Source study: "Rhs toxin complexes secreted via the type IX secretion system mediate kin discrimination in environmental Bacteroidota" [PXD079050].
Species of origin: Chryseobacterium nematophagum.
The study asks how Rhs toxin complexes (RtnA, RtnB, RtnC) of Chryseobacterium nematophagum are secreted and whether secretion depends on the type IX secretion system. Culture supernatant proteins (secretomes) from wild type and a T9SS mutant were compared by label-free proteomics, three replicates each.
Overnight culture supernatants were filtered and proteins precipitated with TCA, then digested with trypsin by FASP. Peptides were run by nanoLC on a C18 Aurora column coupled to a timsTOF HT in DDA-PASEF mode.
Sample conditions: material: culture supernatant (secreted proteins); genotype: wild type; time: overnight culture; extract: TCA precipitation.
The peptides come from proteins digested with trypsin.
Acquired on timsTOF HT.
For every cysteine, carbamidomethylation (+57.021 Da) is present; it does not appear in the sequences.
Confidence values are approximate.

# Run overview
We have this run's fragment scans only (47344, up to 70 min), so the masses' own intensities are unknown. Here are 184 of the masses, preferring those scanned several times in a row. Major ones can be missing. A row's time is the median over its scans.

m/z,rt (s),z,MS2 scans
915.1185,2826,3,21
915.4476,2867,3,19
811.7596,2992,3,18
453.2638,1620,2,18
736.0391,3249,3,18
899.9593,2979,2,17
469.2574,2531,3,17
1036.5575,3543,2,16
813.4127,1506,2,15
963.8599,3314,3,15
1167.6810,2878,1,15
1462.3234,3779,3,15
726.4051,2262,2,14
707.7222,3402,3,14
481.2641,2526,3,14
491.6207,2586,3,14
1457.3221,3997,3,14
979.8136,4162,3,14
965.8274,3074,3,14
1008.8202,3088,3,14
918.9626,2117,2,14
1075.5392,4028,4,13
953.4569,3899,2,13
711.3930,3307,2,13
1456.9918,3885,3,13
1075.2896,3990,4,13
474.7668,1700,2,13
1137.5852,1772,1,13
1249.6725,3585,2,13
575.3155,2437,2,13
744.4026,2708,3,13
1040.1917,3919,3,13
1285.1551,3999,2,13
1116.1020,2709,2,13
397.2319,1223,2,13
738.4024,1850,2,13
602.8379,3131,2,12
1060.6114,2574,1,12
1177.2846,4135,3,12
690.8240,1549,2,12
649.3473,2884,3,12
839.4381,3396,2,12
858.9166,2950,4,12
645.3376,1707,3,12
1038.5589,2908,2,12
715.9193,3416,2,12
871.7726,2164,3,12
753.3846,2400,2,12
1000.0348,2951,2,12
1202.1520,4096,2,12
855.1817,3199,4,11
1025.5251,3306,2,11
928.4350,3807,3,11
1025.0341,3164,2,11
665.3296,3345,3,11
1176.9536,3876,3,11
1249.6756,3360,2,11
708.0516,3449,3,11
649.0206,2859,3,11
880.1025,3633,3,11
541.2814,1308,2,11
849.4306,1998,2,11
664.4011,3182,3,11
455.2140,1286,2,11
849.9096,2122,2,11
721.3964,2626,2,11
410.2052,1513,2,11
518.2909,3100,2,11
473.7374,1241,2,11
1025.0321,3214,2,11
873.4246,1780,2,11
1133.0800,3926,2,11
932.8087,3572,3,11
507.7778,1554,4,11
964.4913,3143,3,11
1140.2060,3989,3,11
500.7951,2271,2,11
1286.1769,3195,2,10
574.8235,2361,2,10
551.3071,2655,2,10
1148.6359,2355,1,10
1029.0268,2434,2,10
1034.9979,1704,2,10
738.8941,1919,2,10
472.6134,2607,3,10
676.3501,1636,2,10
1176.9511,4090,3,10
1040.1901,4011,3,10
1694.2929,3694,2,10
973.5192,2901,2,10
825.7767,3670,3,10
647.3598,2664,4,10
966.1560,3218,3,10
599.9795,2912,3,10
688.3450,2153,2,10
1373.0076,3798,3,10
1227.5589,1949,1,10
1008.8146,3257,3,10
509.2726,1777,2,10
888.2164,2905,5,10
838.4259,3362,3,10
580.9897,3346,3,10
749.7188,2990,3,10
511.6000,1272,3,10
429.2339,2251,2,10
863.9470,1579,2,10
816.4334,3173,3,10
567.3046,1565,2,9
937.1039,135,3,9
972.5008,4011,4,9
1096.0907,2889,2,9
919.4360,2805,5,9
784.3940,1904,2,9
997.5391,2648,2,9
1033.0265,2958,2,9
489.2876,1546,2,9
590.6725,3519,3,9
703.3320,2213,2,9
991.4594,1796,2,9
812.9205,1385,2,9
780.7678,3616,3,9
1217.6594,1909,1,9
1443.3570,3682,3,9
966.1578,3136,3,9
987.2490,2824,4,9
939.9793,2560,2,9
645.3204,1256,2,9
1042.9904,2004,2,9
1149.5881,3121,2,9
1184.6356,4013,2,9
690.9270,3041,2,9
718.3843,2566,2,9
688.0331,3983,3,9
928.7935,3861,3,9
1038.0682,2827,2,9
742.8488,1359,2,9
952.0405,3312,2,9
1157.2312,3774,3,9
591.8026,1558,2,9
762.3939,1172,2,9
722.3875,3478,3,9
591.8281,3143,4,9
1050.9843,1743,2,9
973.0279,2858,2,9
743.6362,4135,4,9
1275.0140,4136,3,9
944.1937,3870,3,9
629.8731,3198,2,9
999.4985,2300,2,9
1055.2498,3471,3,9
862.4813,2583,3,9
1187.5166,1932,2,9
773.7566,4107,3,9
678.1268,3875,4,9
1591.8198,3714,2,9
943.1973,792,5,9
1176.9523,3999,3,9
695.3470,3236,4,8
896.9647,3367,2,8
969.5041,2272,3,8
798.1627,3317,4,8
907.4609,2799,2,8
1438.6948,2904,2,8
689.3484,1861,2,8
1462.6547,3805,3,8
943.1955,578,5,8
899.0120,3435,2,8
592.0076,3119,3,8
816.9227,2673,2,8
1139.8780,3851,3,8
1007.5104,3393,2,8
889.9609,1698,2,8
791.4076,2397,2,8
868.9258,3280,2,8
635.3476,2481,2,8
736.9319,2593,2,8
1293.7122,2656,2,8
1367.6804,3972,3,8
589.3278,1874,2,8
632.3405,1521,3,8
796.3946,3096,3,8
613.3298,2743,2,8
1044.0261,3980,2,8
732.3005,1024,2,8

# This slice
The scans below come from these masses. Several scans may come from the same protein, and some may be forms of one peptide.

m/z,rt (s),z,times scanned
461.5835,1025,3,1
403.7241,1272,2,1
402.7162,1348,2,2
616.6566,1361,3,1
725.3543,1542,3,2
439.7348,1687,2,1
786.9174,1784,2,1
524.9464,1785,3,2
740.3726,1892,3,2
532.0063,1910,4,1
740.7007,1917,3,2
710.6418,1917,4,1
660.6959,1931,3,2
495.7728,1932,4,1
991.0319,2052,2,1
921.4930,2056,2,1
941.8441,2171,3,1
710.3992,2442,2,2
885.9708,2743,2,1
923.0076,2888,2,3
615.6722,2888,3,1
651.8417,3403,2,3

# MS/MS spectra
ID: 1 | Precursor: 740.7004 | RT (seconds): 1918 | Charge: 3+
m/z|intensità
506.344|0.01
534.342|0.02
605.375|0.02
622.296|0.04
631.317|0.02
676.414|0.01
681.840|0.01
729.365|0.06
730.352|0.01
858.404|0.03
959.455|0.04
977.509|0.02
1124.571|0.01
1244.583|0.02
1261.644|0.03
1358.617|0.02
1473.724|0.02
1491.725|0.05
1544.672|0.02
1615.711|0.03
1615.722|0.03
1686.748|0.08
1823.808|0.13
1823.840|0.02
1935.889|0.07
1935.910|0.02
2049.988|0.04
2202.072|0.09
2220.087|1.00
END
Suggested sequence: GLIIHAAADDFHTQ[Deamidated]PTGNAGGR
Match confidence: 95%
Close rivals: none in contention
Source protein: Superoxide dismutase family protein (D1631_03185, A0A3M7TDQ3)
Annotated peaks: [(506.344, "a5+"), (534.342, "b5+"), (605.375, "b6+"), (622.296, "y12++"), (631.317, "b12++"), (676.414, "b7+"), (681.840, "b13++"), (729.365, "y8+"), (858.404, "y9+"), (959.455, "y10+"), (977.509, "b10+"), (1124.571, "b11+"), (1261.644, "b12+"), (1358.617, "y13+"), (1473.724, "b14-H2O+"), (1491.725, "b14+"), (1544.672, "y15+"), (1615.711, "y16+"), (1686.748, "y17+"), (1823.808, "y18+"), (2049.988, "y20+"), (2220.087, "p+")]

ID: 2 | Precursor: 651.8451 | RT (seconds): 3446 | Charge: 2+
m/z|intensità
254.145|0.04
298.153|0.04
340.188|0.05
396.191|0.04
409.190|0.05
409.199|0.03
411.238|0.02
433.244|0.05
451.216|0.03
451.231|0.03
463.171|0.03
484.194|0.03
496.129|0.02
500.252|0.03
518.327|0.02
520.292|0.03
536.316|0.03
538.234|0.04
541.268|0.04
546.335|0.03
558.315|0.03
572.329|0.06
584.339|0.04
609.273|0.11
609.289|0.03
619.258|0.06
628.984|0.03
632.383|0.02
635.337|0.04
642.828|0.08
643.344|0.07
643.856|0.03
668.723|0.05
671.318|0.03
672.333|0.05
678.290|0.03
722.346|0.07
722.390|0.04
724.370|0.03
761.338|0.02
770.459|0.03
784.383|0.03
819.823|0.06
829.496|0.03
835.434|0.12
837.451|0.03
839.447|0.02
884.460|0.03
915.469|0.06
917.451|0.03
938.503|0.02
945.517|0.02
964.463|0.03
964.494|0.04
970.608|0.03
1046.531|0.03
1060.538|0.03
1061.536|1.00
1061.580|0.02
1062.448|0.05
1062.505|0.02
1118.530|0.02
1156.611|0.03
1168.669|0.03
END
Suggested sequence: QIPEILAEMMK
Match confidence: 99%
Close rivals: none in contention
Source protein: DUF4136 domain-containing protein (D1632_07305, A0A3M7L9H9)
Annotated peaks: [(340.188, "int. IPE"), (409.190, "y3+"), (451.216, "b4-NH3+"), (538.234, "y4+"), (609.273, "y5+"), (642.828, "p-H2O++"), (722.346, "y6+"), (835.434, "y7+"), (964.494, "y8+"), (1061.536, "y9+"), (1156.611, "y10-H2O+")]

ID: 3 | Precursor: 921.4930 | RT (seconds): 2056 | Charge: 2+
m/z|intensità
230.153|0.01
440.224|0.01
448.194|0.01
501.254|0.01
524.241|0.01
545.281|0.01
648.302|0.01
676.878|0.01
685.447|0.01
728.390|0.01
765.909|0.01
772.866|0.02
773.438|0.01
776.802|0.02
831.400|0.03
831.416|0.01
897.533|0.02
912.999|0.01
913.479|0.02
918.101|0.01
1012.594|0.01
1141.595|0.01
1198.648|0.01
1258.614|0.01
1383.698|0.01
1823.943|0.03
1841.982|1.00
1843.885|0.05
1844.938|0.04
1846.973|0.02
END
Suggested sequence: MKGLQSGENPDLIVNVK
Match confidence: 60%
Close rivals: something unlisted (40%)
Source protein: DUF4136 domain-containing protein (D1632_07305, A0A3M7L9H9), if the peptide is right
Annotated peaks: [(831.400, "b8+"), (897.533, "y8+"), (1383.698, "b13+"), (1841.982, "p+")]

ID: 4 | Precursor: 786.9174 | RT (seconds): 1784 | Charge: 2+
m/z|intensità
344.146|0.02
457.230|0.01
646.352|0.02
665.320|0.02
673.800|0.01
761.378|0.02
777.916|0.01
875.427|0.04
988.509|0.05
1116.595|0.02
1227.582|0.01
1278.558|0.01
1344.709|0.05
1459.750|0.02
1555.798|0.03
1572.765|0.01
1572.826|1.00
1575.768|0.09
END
Suggested sequence: IDDLKLNDIDKDR
Match confidence: 99%
Close rivals: none in contention
Source protein: DUF4136 domain-containing protein (D1632_07305, A0A3M7L9H9)
Annotated peaks: [(344.146, "b3+"), (457.230, "b4+"), (646.352, "y5+"), (761.378, "y6+"), (777.916, "p-H2O++"), (875.427, "y7+"), (988.509, "y8+"), (1116.595, "y9+"), (1344.709, "y11+"), (1459.750, "y12+"), (1572.826, "p+")]

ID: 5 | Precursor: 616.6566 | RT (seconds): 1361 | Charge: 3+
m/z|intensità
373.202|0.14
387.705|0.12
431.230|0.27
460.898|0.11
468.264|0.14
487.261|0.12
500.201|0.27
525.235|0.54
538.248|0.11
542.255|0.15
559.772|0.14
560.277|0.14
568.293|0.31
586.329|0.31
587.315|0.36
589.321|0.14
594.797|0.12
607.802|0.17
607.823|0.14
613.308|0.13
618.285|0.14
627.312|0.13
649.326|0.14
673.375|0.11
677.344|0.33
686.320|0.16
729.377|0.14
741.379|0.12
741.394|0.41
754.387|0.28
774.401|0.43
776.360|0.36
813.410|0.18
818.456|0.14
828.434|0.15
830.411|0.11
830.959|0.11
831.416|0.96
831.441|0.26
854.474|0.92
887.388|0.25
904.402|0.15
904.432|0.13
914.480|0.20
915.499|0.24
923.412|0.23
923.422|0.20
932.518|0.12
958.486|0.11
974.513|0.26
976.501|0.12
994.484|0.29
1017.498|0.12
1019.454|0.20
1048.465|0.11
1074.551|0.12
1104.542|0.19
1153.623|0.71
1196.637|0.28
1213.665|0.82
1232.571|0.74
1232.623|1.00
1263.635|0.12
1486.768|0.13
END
Suggested sequence: STGNKVPGLYGPTADDKK
Match confidence: 90%
Close rivals: none in contention
Source protein: Damage-inducible protein DinB (D1632_11055, A0A3M7LDP9)
Annotated peaks: [(373.202, "y3-NH3+"), (387.705, "y7++"), (431.230, "int. PGLY"), (500.201, "int. PTADD"), (587.315, "b6+"), (677.344, "y6+"), (741.394, "b8+"), (774.401, "y7+"), (813.410, "y8-H2O+"), (831.416, "y8+"), (854.474, "b9+"), (994.484, "y9+"), (1074.551, "b11+"), (1153.623, "b12-H2O+")]

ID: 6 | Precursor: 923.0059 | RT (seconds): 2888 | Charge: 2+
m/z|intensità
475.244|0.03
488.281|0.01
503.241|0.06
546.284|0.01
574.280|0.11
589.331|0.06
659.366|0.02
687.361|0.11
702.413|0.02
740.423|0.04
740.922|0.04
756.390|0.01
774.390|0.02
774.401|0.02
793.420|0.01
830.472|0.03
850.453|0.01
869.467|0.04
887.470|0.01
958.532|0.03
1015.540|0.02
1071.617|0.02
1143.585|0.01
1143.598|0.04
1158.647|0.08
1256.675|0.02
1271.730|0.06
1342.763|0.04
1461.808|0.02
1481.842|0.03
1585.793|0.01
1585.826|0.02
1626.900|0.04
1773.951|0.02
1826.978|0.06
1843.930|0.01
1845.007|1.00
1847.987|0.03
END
Suggested sequence: AAFQKVQ[Deamidated]AIGVPMNQ[Deamidated]LK
Match confidence: 15%
Close rivals: AAFQ[Deamidated]KVQAIGVPMNQ[Deamidated]LK (10%); AAFQKVQ[Deamidated]AIGVPMN[Deamidated]QLK (5%); NTKSEIIELNRMIQR (5%); something unlisted (65%)
Source protein: Biopolymer transporter ExbD (D1631_17610, A0A3M7L7W5), if the peptide is right
Annotated peaks (first sequence): [(756.390, "b7-H2O+"), (774.401, "b7+"), (793.420, "b15++"), (887.470, "y8+"), (958.532, "b9+"), (1015.540, "b10+"), (1585.793, "b15+"), (1773.951, "y16+")]

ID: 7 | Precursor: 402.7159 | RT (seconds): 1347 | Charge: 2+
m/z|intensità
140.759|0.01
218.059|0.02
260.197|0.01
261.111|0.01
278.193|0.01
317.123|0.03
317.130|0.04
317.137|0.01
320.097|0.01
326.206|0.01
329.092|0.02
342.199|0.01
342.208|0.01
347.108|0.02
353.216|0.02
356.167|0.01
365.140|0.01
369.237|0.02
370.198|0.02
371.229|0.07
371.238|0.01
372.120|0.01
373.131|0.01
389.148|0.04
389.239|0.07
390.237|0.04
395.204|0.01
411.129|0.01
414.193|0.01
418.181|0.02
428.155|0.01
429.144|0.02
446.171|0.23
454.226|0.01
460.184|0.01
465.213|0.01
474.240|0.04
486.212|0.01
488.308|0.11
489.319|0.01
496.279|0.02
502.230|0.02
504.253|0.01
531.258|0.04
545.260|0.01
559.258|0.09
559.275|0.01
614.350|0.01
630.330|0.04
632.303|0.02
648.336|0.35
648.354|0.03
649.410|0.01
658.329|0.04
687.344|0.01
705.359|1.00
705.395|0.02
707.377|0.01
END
Suggested sequence: VGCVEIK
Match confidence: 99%
Close rivals: none in contention
Source protein: Superoxide dismutase family protein (D1631_03185, A0A3M7TDQ3)
Annotated peaks: [(218.059, "int. GC"), (260.197, "y2+"), (317.130, "b3+"), (342.199, "int. VEI"), (371.229, "y3-H2O+"), (389.148, "int. CVE"), (389.239, "y3+"), (446.171, "int. GCVE"), (488.308, "y4+"), (502.230, "int. CVEI"), (630.330, "y5-H2O+"), (648.336, "y5+"), (658.329, "b6+"), (687.344, "y6-H2O+"), (705.359, "y6+")]

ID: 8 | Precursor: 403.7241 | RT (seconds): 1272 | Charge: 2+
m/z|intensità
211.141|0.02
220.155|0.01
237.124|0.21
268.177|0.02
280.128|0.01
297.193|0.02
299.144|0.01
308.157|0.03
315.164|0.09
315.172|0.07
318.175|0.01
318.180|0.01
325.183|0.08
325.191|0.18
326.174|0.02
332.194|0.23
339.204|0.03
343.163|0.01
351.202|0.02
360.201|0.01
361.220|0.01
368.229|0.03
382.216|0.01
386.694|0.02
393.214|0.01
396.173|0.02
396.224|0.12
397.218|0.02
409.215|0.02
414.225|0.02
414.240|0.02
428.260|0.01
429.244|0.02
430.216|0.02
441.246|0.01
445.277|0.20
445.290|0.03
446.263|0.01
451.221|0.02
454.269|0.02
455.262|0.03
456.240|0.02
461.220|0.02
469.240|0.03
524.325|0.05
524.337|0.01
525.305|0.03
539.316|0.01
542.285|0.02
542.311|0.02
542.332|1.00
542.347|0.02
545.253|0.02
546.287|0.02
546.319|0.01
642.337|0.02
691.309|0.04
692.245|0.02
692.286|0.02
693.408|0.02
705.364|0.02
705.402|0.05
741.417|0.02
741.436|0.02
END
Suggested sequence: TYPINAK
Match confidence: 95%
Close rivals: none in contention
Source protein: Superoxide dismutase family protein (D1631_03185, A0A3M7TDQ3)
Annotated peaks: [(237.124, "a2+"), (315.164, "y3-NH3+"), (332.194, "y3+"), (396.224, "int. PINA"), (445.277, "y4+"), (525.305, "y5-NH3+"), (542.332, "y5+"), (642.337, "b6-H2O+"), (705.402, "y6+")]

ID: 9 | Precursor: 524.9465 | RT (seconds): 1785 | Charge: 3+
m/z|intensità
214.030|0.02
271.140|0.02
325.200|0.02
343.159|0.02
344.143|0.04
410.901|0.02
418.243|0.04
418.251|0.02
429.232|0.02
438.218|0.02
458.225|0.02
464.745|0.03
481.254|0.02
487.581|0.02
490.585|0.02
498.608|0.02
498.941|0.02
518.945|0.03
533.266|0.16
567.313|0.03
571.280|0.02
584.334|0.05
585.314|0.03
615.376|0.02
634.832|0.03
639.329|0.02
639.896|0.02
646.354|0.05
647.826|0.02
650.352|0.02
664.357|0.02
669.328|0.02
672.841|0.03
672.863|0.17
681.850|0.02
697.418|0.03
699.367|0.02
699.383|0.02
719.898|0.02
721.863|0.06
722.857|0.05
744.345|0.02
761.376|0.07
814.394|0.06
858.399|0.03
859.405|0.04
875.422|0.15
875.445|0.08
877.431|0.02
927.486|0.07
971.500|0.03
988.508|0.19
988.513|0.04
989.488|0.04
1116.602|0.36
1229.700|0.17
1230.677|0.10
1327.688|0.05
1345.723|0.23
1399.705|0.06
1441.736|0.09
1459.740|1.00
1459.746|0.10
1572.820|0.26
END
Same neutral mass as scan 4, at another charge and at about the same time. Shared peaks include scan 4's b3+, y5+, y6+, y7+, y8+, y9+ and y12+.
Suggested sequence: IDDLKLNDIDKDR
Match confidence: 99%
Close rivals: none in contention
Source protein: DUF4136 domain-containing protein (D1632_07305, A0A3M7L9H9)
Annotated peaks: [(343.159, "int. LND"), (344.143, "b3+"), (418.243, "y3+"), (438.218, "y7++"), (518.945, "p-H2O+++"), (533.266, "y4+"), (567.313, "b5-H2O+"), (585.314, "b5+"), (646.354, "y5+"), (664.357, "y11-NH3++"), (672.863, "y11++"), (721.863, "y12-NH3++"), (744.345, "y6-NH3+"), (761.376, "y6+"), (858.399, "y7-NH3+"), (875.422, "y7+"), (927.486, "b8+"), (988.508, "y8+"), (1116.602, "y9+"), (1229.700, "y10+"), (1327.688, "y11-NH3+"), (1441.736, "y12-H2O+"), (1459.740, "y12+"), (1572.820, "p+")]

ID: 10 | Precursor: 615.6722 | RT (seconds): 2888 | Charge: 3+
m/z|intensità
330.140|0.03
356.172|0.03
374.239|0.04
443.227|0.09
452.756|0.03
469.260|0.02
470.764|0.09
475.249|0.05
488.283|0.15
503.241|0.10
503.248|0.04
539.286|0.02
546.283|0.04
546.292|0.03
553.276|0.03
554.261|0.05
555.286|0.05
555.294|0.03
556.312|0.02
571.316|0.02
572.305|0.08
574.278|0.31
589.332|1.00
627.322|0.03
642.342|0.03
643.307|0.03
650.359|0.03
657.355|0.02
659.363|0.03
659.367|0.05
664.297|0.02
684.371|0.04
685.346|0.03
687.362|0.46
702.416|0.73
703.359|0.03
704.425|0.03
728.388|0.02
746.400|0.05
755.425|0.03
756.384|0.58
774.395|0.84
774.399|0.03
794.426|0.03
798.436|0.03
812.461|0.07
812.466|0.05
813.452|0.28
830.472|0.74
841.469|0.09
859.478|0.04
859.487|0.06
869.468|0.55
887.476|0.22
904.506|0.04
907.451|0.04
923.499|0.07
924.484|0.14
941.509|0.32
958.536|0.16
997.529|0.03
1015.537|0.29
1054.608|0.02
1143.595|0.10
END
Suggested sequence: no confident match

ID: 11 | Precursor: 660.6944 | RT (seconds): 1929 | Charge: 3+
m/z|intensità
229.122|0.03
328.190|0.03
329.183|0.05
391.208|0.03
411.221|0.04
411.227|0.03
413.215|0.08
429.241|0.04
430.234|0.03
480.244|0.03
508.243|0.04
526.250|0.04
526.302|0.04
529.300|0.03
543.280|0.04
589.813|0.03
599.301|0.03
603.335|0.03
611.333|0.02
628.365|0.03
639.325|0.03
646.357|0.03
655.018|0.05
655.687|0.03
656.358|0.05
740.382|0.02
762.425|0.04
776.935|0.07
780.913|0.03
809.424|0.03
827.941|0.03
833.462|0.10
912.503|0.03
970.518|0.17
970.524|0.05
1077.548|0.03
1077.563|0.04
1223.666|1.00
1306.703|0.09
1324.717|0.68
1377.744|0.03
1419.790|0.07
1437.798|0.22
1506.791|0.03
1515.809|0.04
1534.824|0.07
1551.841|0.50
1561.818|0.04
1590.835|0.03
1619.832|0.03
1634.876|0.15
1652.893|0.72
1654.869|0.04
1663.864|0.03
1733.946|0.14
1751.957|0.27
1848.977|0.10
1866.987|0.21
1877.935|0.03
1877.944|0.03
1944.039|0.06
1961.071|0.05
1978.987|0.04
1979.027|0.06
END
Suggested sequence: LDVTNLTPGVHAVHIHEK
Match confidence: 99%
Close rivals: none in contention
Source protein: Superoxide dismutase family protein (D1631_03185, A0A3M7TDQ3)
Annotated peaks: [(229.122, "b2+"), (328.190, "b3+"), (329.183, "int. TNL"), (391.208, "int. PGVH"), (411.221, "b4-H2O+"), (413.215, "y3+"), (429.241, "b4+"), (430.234, "int. TNLT"), (526.250, "b5-NH3+"), (526.302, "y4+"), (543.280, "b5+"), (603.335, "y11-H2O++"), (628.365, "a6+"), (655.018, "p-NH3+++"), (656.358, "b6+"), (740.382, "b7-NH3+"), (762.425, "y6+"), (833.462, "y7+"), (970.524, "y8+"), (1223.666, "y11+"), (1306.703, "y12-H2O+"), (1324.717, "y12+"), (1419.790, "y13-H2O+"), (1437.798, "y13+"), (1534.824, "y14-NH3+"), (1551.841, "y14+"), (1634.876, "y15-H2O+"), (1652.893, "y15+"), (1733.946, "y16-H2O+"), (1751.957, "y16+"), (1848.977, "y17-H2O+"), (1866.987, "y17+")]

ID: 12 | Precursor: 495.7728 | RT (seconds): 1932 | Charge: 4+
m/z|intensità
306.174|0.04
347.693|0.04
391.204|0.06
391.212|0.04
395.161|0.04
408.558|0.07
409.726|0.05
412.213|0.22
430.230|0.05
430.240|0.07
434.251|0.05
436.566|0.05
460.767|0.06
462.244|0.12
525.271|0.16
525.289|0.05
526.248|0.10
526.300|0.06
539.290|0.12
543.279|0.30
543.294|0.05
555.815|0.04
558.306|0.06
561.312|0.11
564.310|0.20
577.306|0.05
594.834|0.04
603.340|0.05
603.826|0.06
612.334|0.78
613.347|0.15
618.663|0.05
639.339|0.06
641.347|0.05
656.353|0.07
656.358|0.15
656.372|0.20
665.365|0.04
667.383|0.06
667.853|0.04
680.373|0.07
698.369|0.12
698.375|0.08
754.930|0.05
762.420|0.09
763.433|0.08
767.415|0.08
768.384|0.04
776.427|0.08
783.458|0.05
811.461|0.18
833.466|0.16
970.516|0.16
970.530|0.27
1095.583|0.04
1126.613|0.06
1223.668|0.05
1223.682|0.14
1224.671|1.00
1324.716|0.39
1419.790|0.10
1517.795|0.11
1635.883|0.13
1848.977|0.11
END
The same neutral mass as scan 11, in a different charge state and at about the same time. Recurring here: scan 11's b5+, b6+, y4+, y6+, y7+, y8+, y11+ and y12+.
Suggested sequence: LDVTNLTPGVHAVHIHEK
Match confidence: 99%
Close rivals: none in contention
Source protein: Superoxide dismutase family protein (D1631_03185, A0A3M7TDQ3)
Annotated peaks: [(391.212, "int. PGVH"), (408.558, "y11+++"), (430.230, "int. TNLT"), (462.244, "int. PGVHA"), (525.271, "b5-H2O+"), (526.248, "b5-NH3+"), (526.300, "y4+"), (543.279, "b5+"), (561.312, "int. PGVHAV"), (603.340, "y11-H2O++"), (603.826, "y11-NH3++"), (612.334, "y11++"), (639.339, "b6-NH3+"), (656.358, "b6+"), (762.420, "y6+"), (767.415, "y14-H2O++"), (776.427, "y14++"), (833.466, "y7+"), (970.516, "y8+"), (1126.613, "y10+"), (1223.668, "y11+"), (1324.716, "y12+"), (1419.790, "y13-H2O+"), (1635.883, "y15-NH3+"), (1848.977, "y17-H2O+")]

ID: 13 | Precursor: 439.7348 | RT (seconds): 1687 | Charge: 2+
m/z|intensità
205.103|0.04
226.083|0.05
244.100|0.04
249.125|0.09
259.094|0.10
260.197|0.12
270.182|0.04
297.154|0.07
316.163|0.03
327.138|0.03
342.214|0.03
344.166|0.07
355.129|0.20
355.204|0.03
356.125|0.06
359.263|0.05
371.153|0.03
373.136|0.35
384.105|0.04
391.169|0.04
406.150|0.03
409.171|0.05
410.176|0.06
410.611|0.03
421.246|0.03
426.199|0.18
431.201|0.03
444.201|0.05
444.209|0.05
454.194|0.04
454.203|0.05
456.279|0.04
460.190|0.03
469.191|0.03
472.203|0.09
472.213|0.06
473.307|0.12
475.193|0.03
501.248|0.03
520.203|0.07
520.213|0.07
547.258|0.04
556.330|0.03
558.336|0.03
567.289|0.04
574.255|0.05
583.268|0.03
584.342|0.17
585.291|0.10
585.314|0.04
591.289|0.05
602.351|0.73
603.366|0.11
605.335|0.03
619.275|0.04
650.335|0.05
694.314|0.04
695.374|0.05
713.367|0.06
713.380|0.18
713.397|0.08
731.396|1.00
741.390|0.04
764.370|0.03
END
Suggested sequence: FEENVLK
Match confidence: 99%
Close rivals: none in contention
Source protein: Damage-inducible protein DinB (D1632_11055, A0A3M7LDP9)
Annotated peaks: [(249.125, "a2+"), (259.094, "int. EE"), (260.197, "y2+"), (359.263, "y3+"), (373.136, "int. EEN"), (456.279, "y4-NH3+"), (472.203, "int. EENV"), (473.307, "y4+"), (520.203, "b4+"), (584.342, "y5-H2O+"), (602.351, "y5+"), (619.275, "b5+"), (713.380, "y6-H2O+"), (731.396, "y6+")]

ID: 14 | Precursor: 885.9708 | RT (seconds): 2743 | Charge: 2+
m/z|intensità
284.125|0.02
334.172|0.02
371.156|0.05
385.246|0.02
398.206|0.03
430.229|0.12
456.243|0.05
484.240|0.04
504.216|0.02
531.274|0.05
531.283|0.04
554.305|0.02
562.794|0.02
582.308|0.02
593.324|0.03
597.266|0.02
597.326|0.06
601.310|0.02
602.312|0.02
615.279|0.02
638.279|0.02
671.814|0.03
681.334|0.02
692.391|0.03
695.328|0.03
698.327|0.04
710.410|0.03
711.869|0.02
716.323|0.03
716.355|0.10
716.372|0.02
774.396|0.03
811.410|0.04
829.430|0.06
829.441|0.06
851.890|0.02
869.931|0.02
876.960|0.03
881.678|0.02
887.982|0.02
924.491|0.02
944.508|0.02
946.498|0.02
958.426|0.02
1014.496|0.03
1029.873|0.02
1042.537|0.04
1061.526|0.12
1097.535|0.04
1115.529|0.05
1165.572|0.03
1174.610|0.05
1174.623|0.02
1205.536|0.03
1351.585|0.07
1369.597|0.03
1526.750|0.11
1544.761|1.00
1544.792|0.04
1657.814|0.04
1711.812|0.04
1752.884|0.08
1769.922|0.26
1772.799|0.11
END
Suggested sequence: LLPDASLMTINATPEGK
Match confidence: 99%
Close rivals: none in contention
Source protein: Biopolymer transporter ExbD (D1631_17610, A0A3M7L7W5)
Annotated peaks: [(284.125, "int. PDA"), (371.156, "int. PDAS"), (430.229, "y4+"), (484.240, "int. PDASL"), (531.274, "y5+"), (597.326, "b6+"), (602.312, "y6+"), (615.279, "int. PDASLM"), (692.391, "b7-H2O+"), (710.410, "b7+"), (716.355, "y7+"), (829.430, "y16++"), (829.441, "y8+"), (876.960, "p-H2O++"), (924.491, "b9-H2O+"), (1061.526, "y10+"), (1174.610, "y11+"), (1526.750, "y15-H2O+"), (1544.761, "y15+")]

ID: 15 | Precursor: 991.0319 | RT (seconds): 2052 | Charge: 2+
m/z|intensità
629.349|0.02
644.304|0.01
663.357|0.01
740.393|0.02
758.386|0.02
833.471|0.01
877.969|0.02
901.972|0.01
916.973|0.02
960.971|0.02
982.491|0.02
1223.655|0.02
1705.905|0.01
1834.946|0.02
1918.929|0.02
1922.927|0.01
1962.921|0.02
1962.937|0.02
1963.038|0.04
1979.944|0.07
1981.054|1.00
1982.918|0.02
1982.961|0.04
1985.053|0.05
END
Suggested sequence: LDVTN[Deamidated]LTPGVHAVHIHEK
Match confidence: 75%
Close rivals: something unlisted (25%)
Source protein: Superoxide dismutase family protein (D1631_03185, A0A3M7TDQ3), if the peptide is right
Annotated peaks: [(663.357, "y5+"), (740.393, "b7-H2O+"), (758.386, "b7+"), (833.471, "y7+"), (1223.655, "y11+"), (1705.905, "b16+"), (1834.946, "b17+"), (1981.054, "p+")]

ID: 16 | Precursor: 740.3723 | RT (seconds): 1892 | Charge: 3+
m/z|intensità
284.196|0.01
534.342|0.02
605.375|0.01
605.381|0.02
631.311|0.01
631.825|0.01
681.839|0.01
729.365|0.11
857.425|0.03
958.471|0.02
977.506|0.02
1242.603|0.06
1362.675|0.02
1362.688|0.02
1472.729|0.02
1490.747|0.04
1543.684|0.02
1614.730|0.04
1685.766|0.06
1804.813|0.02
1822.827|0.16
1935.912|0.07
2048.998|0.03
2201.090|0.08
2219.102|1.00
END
Relative to scan 1, the neutral mass is about 0.98 Da lighter. The peaks in common include that scan's b5+, b6+, b10+, b13++ and y8+. Shifted by that mass: that scan's b14+ to 1490.747, y9+ to 857.425, y10+ to 958.471, y15+ to 1543.684, y16+ to 1614.730.
Suggested sequence: GLIIHAAADDFHTQPTGNAGGR
Match confidence: 90%
Close rivals: none in contention
Source protein: Superoxide dismutase family protein (D1631_03185, A0A3M7TDQ3)
Annotated peaks: [(284.196, "b3+"), (534.342, "b5+"), (605.375, "b6+"), (681.839, "b13++"), (729.365, "y8+"), (857.425, "y9+"), (958.471, "y10+"), (977.506, "b10+"), (1242.603, "y12+"), (1362.675, "b13+"), (1472.729, "b14-H2O+"), (1490.747, "b14+"), (1543.684, "y15+"), (1614.730, "y16+"), (1685.766, "y17+"), (1804.813, "y18-H2O+"), (1822.827, "y18+"), (1935.912, "y19+"), (2048.998, "y20+"), (2219.102, "p+")]

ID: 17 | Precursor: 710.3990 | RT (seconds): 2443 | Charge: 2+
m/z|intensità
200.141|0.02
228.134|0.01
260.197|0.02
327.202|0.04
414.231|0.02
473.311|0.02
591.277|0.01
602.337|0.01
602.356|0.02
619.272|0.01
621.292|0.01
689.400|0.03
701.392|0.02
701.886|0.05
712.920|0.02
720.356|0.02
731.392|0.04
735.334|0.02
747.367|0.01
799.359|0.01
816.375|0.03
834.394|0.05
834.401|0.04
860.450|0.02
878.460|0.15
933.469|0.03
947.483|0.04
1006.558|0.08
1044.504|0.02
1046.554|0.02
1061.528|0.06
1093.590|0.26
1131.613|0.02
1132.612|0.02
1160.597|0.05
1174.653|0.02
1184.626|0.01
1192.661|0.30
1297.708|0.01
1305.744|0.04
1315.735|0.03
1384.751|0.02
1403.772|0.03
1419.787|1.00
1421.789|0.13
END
Relative to scan 13, the neutral mass is about 541.33 Da heavier. Recurring here: scan 13's y2+, y4+, y5+ and y6+. Shifted by that mass: scan 13's b4+ to 1061.528 (b9+ here), b5+ to 1160.597 (b10+ here).
Suggested sequence: NIVSKFEENVLK
Match confidence: 99%
Close rivals: none in contention
Source protein: Damage-inducible protein DinB (D1632_11055, A0A3M7LDP9)
Annotated peaks: [(200.141, "a2+"), (228.134, "b2+"), (260.197, "y2+"), (327.202, "b3+"), (414.231, "b4+"), (473.311, "y4+"), (602.356, "y5+"), (689.400, "b6+"), (701.392, "p-H2O++"), (701.886, "p-NH3++"), (731.392, "y6+"), (860.450, "y7-H2O+"), (878.460, "y7+"), (947.483, "b8+"), (1006.558, "y8+"), (1044.504, "b9-NH3+"), (1061.528, "b9+"), (1093.590, "y9+"), (1160.597, "b10+"), (1174.653, "y10-H2O+"), (1192.661, "y10+"), (1305.744, "y11+"), (1419.787, "p+")]

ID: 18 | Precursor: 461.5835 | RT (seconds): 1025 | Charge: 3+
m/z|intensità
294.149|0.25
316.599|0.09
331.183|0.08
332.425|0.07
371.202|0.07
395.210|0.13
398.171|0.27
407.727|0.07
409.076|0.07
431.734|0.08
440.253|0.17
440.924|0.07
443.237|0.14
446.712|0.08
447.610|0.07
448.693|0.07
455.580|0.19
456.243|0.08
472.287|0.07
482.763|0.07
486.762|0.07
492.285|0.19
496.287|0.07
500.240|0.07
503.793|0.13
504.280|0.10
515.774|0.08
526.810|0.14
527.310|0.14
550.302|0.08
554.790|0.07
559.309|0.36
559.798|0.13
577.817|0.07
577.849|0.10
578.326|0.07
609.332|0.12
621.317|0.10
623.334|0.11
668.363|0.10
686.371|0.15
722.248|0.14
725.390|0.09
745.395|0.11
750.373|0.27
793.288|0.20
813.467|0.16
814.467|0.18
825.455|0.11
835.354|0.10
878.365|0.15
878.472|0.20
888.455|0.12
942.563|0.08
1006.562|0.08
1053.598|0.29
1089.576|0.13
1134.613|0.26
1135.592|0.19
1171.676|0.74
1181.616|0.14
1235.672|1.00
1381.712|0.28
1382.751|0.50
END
Suggested sequence: FTQKKEEVVM[Oxidation]K
Match confidence: 99%
Close rivals: none in contention
Source protein: Superoxide dismutase family protein (D1631_03185, A0A3M7TDQ3)
Annotated peaks: [(294.149, "y2+"), (440.253, "p-CH4SO+++"), (455.580, "p-H2O+++"), (486.762, "b8-H2O++"), (492.285, "y4+"), (503.793, "y8++"), (559.309, "y9-NH3++"), (609.332, "y10-H2O++"), (621.317, "y5+"), (686.371, "y6-CH4SO+"), (745.395, "b6-NH3+"), (750.373, "y6+"), (814.467, "y7-CH4SO+"), (878.472, "y7+"), (942.563, "y8-CH4SO+"), (1006.562, "y8+"), (1089.576, "b9+"), (1134.613, "y9+"), (1171.676, "y10-CH4SO+"), (1235.672, "y10+")]

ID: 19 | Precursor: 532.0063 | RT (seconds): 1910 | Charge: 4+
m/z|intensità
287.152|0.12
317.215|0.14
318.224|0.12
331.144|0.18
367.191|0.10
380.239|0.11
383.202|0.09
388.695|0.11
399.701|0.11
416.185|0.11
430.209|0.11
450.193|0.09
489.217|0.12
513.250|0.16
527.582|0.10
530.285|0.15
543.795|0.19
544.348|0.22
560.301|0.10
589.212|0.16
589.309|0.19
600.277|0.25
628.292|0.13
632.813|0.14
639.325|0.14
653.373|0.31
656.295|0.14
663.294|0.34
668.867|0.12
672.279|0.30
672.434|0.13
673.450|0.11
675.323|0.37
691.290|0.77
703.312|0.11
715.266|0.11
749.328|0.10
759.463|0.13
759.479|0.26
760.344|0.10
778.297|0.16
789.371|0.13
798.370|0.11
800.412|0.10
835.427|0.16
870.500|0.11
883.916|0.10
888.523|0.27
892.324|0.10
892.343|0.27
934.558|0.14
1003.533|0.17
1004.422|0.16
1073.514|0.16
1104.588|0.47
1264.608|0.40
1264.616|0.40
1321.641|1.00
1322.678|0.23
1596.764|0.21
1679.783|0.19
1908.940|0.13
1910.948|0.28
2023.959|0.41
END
Suggested sequence: TDKWCIGCTDESKNIIGK
Match confidence: 99%
Close rivals: none in contention
Source protein: Superoxide dismutase family protein (D1631_03185, A0A3M7TDQ3)
Annotated peaks: [(317.215, "y3+"), (331.144, "int. CIG"), (380.239, "y7++"), (430.209, "int. DKW"), (513.250, "b4-H2O+"), (543.795, "y10-H2O++"), (544.348, "y5+"), (632.813, "y11++"), (663.294, "a5+"), (672.434, "y6+"), (675.323, "y17+++"), (691.290, "b5+"), (759.479, "y7+"), (789.371, "y14-NH3++"), (870.500, "y8-H2O+"), (888.523, "y8+"), (1003.533, "y9+"), (1104.588, "y10+"), (1264.616, "y11+"), (1321.641, "y12+"), (1908.940, "y16+"), (2023.959, "y17+")]

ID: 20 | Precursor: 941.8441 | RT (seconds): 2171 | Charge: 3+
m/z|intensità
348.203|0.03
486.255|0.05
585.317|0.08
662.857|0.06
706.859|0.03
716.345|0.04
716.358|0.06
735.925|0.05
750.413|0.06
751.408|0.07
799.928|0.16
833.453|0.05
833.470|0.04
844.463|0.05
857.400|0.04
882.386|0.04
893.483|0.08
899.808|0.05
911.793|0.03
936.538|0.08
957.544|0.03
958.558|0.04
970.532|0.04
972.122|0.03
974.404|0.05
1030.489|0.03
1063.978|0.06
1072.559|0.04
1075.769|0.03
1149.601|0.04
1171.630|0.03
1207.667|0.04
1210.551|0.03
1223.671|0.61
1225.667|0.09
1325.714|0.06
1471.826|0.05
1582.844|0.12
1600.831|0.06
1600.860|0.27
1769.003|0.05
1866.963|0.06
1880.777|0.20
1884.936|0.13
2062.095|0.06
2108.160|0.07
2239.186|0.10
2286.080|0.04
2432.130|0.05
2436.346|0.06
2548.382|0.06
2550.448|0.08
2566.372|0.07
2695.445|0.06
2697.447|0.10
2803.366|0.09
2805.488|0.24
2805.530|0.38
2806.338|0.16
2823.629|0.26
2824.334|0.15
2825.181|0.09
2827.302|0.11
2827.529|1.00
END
Compared with scan 12, this peptide measures about 843.45 Da heavier. The peaks in common include that scan's y7+, y8+ and y11+.
Suggested sequence: KEEVVMKLDVTNLTPGVHAVHIHEK
Match confidence: 99%
Close rivals: none in contention
Source protein: Superoxide dismutase family protein (D1631_03185, A0A3M7TDQ3)
Annotated peaks: [(486.255, "b4+"), (585.317, "b5+"), (662.857, "y12++"), (716.358, "b6+"), (750.413, "b13++"), (833.470, "y7+"), (844.463, "b7+"), (957.544, "b8+"), (970.532, "y8+"), (1072.559, "b9+"), (1149.601, "b21++"), (1171.630, "b10+"), (1223.671, "y11+"), (1582.844, "b14-H2O+"), (1600.860, "b14+"), (1866.963, "y17+"), (2062.095, "b19+"), (2108.160, "y19+"), (2239.186, "y20+"), (2548.382, "b23+"), (2566.372, "y23+"), (2695.445, "y24+")]

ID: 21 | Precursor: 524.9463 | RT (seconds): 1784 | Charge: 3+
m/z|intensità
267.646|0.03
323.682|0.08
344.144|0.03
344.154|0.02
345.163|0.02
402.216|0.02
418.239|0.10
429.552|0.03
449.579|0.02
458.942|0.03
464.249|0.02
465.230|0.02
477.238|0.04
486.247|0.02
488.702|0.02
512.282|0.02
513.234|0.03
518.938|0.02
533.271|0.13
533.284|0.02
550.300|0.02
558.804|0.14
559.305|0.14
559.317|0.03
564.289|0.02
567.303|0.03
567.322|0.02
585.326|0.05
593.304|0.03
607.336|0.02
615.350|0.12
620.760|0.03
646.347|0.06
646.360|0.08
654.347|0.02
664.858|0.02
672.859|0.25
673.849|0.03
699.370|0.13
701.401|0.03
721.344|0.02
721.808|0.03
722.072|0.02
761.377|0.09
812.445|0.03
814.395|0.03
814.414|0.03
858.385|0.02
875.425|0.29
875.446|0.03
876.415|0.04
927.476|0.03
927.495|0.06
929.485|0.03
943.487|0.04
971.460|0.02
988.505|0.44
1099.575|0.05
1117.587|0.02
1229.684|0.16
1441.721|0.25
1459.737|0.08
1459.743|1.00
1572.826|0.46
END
Same precursor as scan 9 and at about the same time. Recurring here: that scan's y4+, y5+, y6+, y7+, y8+, y10+, y11++ and y12+.
Suggested sequence: IDDLKLNDIDKDR
Match confidence: 99%
Close rivals: none in contention
Source protein: DUF4136 domain-containing protein (D1632_07305, A0A3M7L9H9)
Annotated peaks: [(323.682, "y5++"), (344.144, "b3+"), (418.239, "y3+"), (464.249, "b8++"), (486.247, "y8-NH3++"), (518.938, "p-H2O+++"), (533.271, "y4+"), (550.300, "y9-NH3++"), (558.804, "y9++"), (559.305, "y9++ isotope"), (567.322, "b5-H2O+"), (585.326, "b5+"), (615.350, "y10++"), (646.347, "y5+"), (672.859, "y11++"), (761.377, "y6+"), (812.445, "b7+"), (858.385, "y7-NH3+"), (875.425, "y7+"), (927.476, "b8+"), (988.505, "y8+"), (1099.575, "y9-NH3+"), (1229.684, "y10+"), (1441.721, "y12-H2O+"), (1459.737, "y12+"), (1572.826, "p+")]

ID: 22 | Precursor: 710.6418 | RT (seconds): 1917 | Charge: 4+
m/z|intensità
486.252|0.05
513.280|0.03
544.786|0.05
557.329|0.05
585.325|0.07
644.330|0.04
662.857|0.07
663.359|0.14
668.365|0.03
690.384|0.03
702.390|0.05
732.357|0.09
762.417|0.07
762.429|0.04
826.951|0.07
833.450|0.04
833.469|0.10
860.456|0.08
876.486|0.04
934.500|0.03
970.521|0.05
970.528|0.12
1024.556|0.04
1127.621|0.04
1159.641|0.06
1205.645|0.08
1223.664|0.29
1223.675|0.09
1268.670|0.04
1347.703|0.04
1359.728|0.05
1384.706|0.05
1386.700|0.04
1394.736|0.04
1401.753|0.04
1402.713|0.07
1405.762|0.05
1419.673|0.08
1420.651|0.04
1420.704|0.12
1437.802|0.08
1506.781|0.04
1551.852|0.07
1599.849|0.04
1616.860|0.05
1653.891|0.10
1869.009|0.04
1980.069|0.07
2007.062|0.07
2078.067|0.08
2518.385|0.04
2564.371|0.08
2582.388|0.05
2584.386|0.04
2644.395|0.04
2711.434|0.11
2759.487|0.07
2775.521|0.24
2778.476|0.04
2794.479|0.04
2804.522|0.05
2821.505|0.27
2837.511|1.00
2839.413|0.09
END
Compared with scan 20, the neutral mass is about 16.03 Da heavier. Recurring here: scan 20's b4+, b5+, y7+, y8+, y11+ and y12++. Moved by the same mass: scan 20's b14+ to 1616.860, b23+ to 2564.371, y23+ to 2582.388, y24+ to 2711.434.
Suggested sequence: KEEVVM[Oxidation]KLDVTNLTPGVHAVHIHEK
Match confidence: 99%
Close rivals: none in contention
Source protein: Superoxide dismutase family protein (D1631_03185, A0A3M7TDQ3)
Annotated peaks: [(486.252, "b4+"), (544.786, "b9++"), (557.329, "a5+"), (585.325, "b5+"), (662.857, "y12++"), (663.359, "y5+"), (668.365, "b6-CH4SO+"), (732.357, "b6+"), (762.429, "y6+"), (826.951, "y15++"), (833.469, "y7+"), (860.456, "b7+"), (876.486, "y16++"), (970.521, "y8+"), (1205.645, "y11-H2O+"), (1223.664, "y11+"), (1347.703, "y24-NH3++"), (1384.706, "b12-H2O+"), (1402.713, "b12+"), (1437.802, "y13+"), (1551.852, "y14+"), (1599.849, "b14-NH3+"), (1616.860, "b14+"), (1980.069, "y18+"), (2007.062, "b18+"), (2518.385, "y23-CH4SO+"), (2564.371, "b23+"), (2582.388, "y23+"), (2711.434, "y24+")]

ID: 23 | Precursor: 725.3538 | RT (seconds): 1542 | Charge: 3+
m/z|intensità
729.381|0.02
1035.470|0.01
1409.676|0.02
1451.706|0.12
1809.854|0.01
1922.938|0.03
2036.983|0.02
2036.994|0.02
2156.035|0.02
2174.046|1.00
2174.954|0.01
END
Suggested sequence: HNIESGKPYLGCSAGSNIGGR
Match confidence: 60%
Close rivals: something unlisted (40%)
Source protein: Dipeptidase PepE (pepE, A0A3M7L6M5), if the peptide is right
Annotated peaks: [(1035.470, "y11+"), (1809.854, "y18+"), (1922.938, "y19+"), (2036.983, "y20+"), (2174.046, "p+")]

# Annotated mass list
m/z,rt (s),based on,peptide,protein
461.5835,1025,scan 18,FTQKKEEVVM[Oxidation]K,Superoxide dismutase family protein (A0A3M7TDQ3)
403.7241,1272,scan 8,TYPINAK,Superoxide dismutase family protein (A0A3M7TDQ3)
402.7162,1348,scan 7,VGCVEIK,Superoxide dismutase family protein (A0A3M7TDQ3)
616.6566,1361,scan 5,STGNKVPGLYGPTADDKK,Damage-inducible protein DinB (A0A3M7LDP9)
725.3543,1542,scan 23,HNIESGKPYLGCSAGSNIGGR (uncertain),"pepE, if the peptide is right"
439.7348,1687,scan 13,FEENVLK,Damage-inducible protein DinB (A0A3M7LDP9)
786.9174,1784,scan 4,IDDLKLNDIDKDR,DUF4136 domain-containing protein (A0A3M7L9H9)
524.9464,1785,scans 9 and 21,IDDLKLNDIDKDR,DUF4136 domain-containing protein (A0A3M7L9H9)
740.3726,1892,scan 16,GLIIHAAADDFHTQPTGNAGGR,Superoxide dismutase family protein (A0A3M7TDQ3)
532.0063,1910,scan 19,TDKWCIGCTDESKNIIGK,Superoxide dismutase family protein (A0A3M7TDQ3)
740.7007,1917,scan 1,GLIIHAAADDFHTQ[Deamidated]PTGNAGGR,Superoxide dismutase family protein (A0A3M7TDQ3)
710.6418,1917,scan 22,KEEVVM[Oxidation]KLDVTNLTPGVHAVHIHEK,Superoxide dismutase family protein (A0A3M7TDQ3)
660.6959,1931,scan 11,LDVTNLTPGVHAVHIHEK,Superoxide dismutase family protein (A0A3M7TDQ3)
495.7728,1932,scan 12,LDVTNLTPGVHAVHIHEK,Superoxide dismutase family protein (A0A3M7TDQ3)
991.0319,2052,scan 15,LDVTN[Deamidated]LTPGVHAVHIHEK (uncertain),"Superoxide dismutase family protein (A0A3M7TDQ3), if the peptide is right"
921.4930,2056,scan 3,MKGLQSGENPDLIVNVK (uncertain),"DUF4136 domain-containing protein (A0A3M7L9H9), if the peptide is right"
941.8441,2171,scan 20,KEEVVMKLDVTNLTPGVHAVHIHEK,Superoxide dismutase family protein (A0A3M7TDQ3)
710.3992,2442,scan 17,NIVSKFEENVLK,Damage-inducible protein DinB (A0A3M7LDP9)
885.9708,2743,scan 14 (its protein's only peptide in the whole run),LLPDASLMTINATPEGK,Biopolymer transporter ExbD (A0A3M7L7W5) (rests on one peptide)
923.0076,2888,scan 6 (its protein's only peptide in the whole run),AAFQKVQ[Deamidated]AIGVPMNQ[Deamidated]LK (only a guess),"Biopolymer transporter ExbD (A0A3M7L7W5), if the peptide is right (rests on one peptide)"
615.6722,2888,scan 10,not assigned,-
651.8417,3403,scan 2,QIPEILAEMMK,DUF4136 domain-containing protein (A0A3M7L9H9)

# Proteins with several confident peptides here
- Scans 1, 7, 8, 11, 12, 16, 18, 19, 20 and 22: 7 peptides of Superoxide dismutase family protein (D1631_03185, A0A3M7TDQ3). These scans cover residues 24-30, 41-69 and 121-167 of its 167 residues. Scan 15 may belong here too.
- Scans 2, 4, 9 and 21: 2 peptides of DUF4136 domain-containing protein (D1632_07305, A0A3M7L9H9). These scans cover residues 43-55 and 157-167 of its 174 residues. Scan 3 may belong here too.
- Scans 5, 13 and 17: 3 peptides of Damage-inducible protein DinB (D1632_11055, A0A3M7LDP9). These scans cover residues 80-91 and 148-165 of its 165 residues.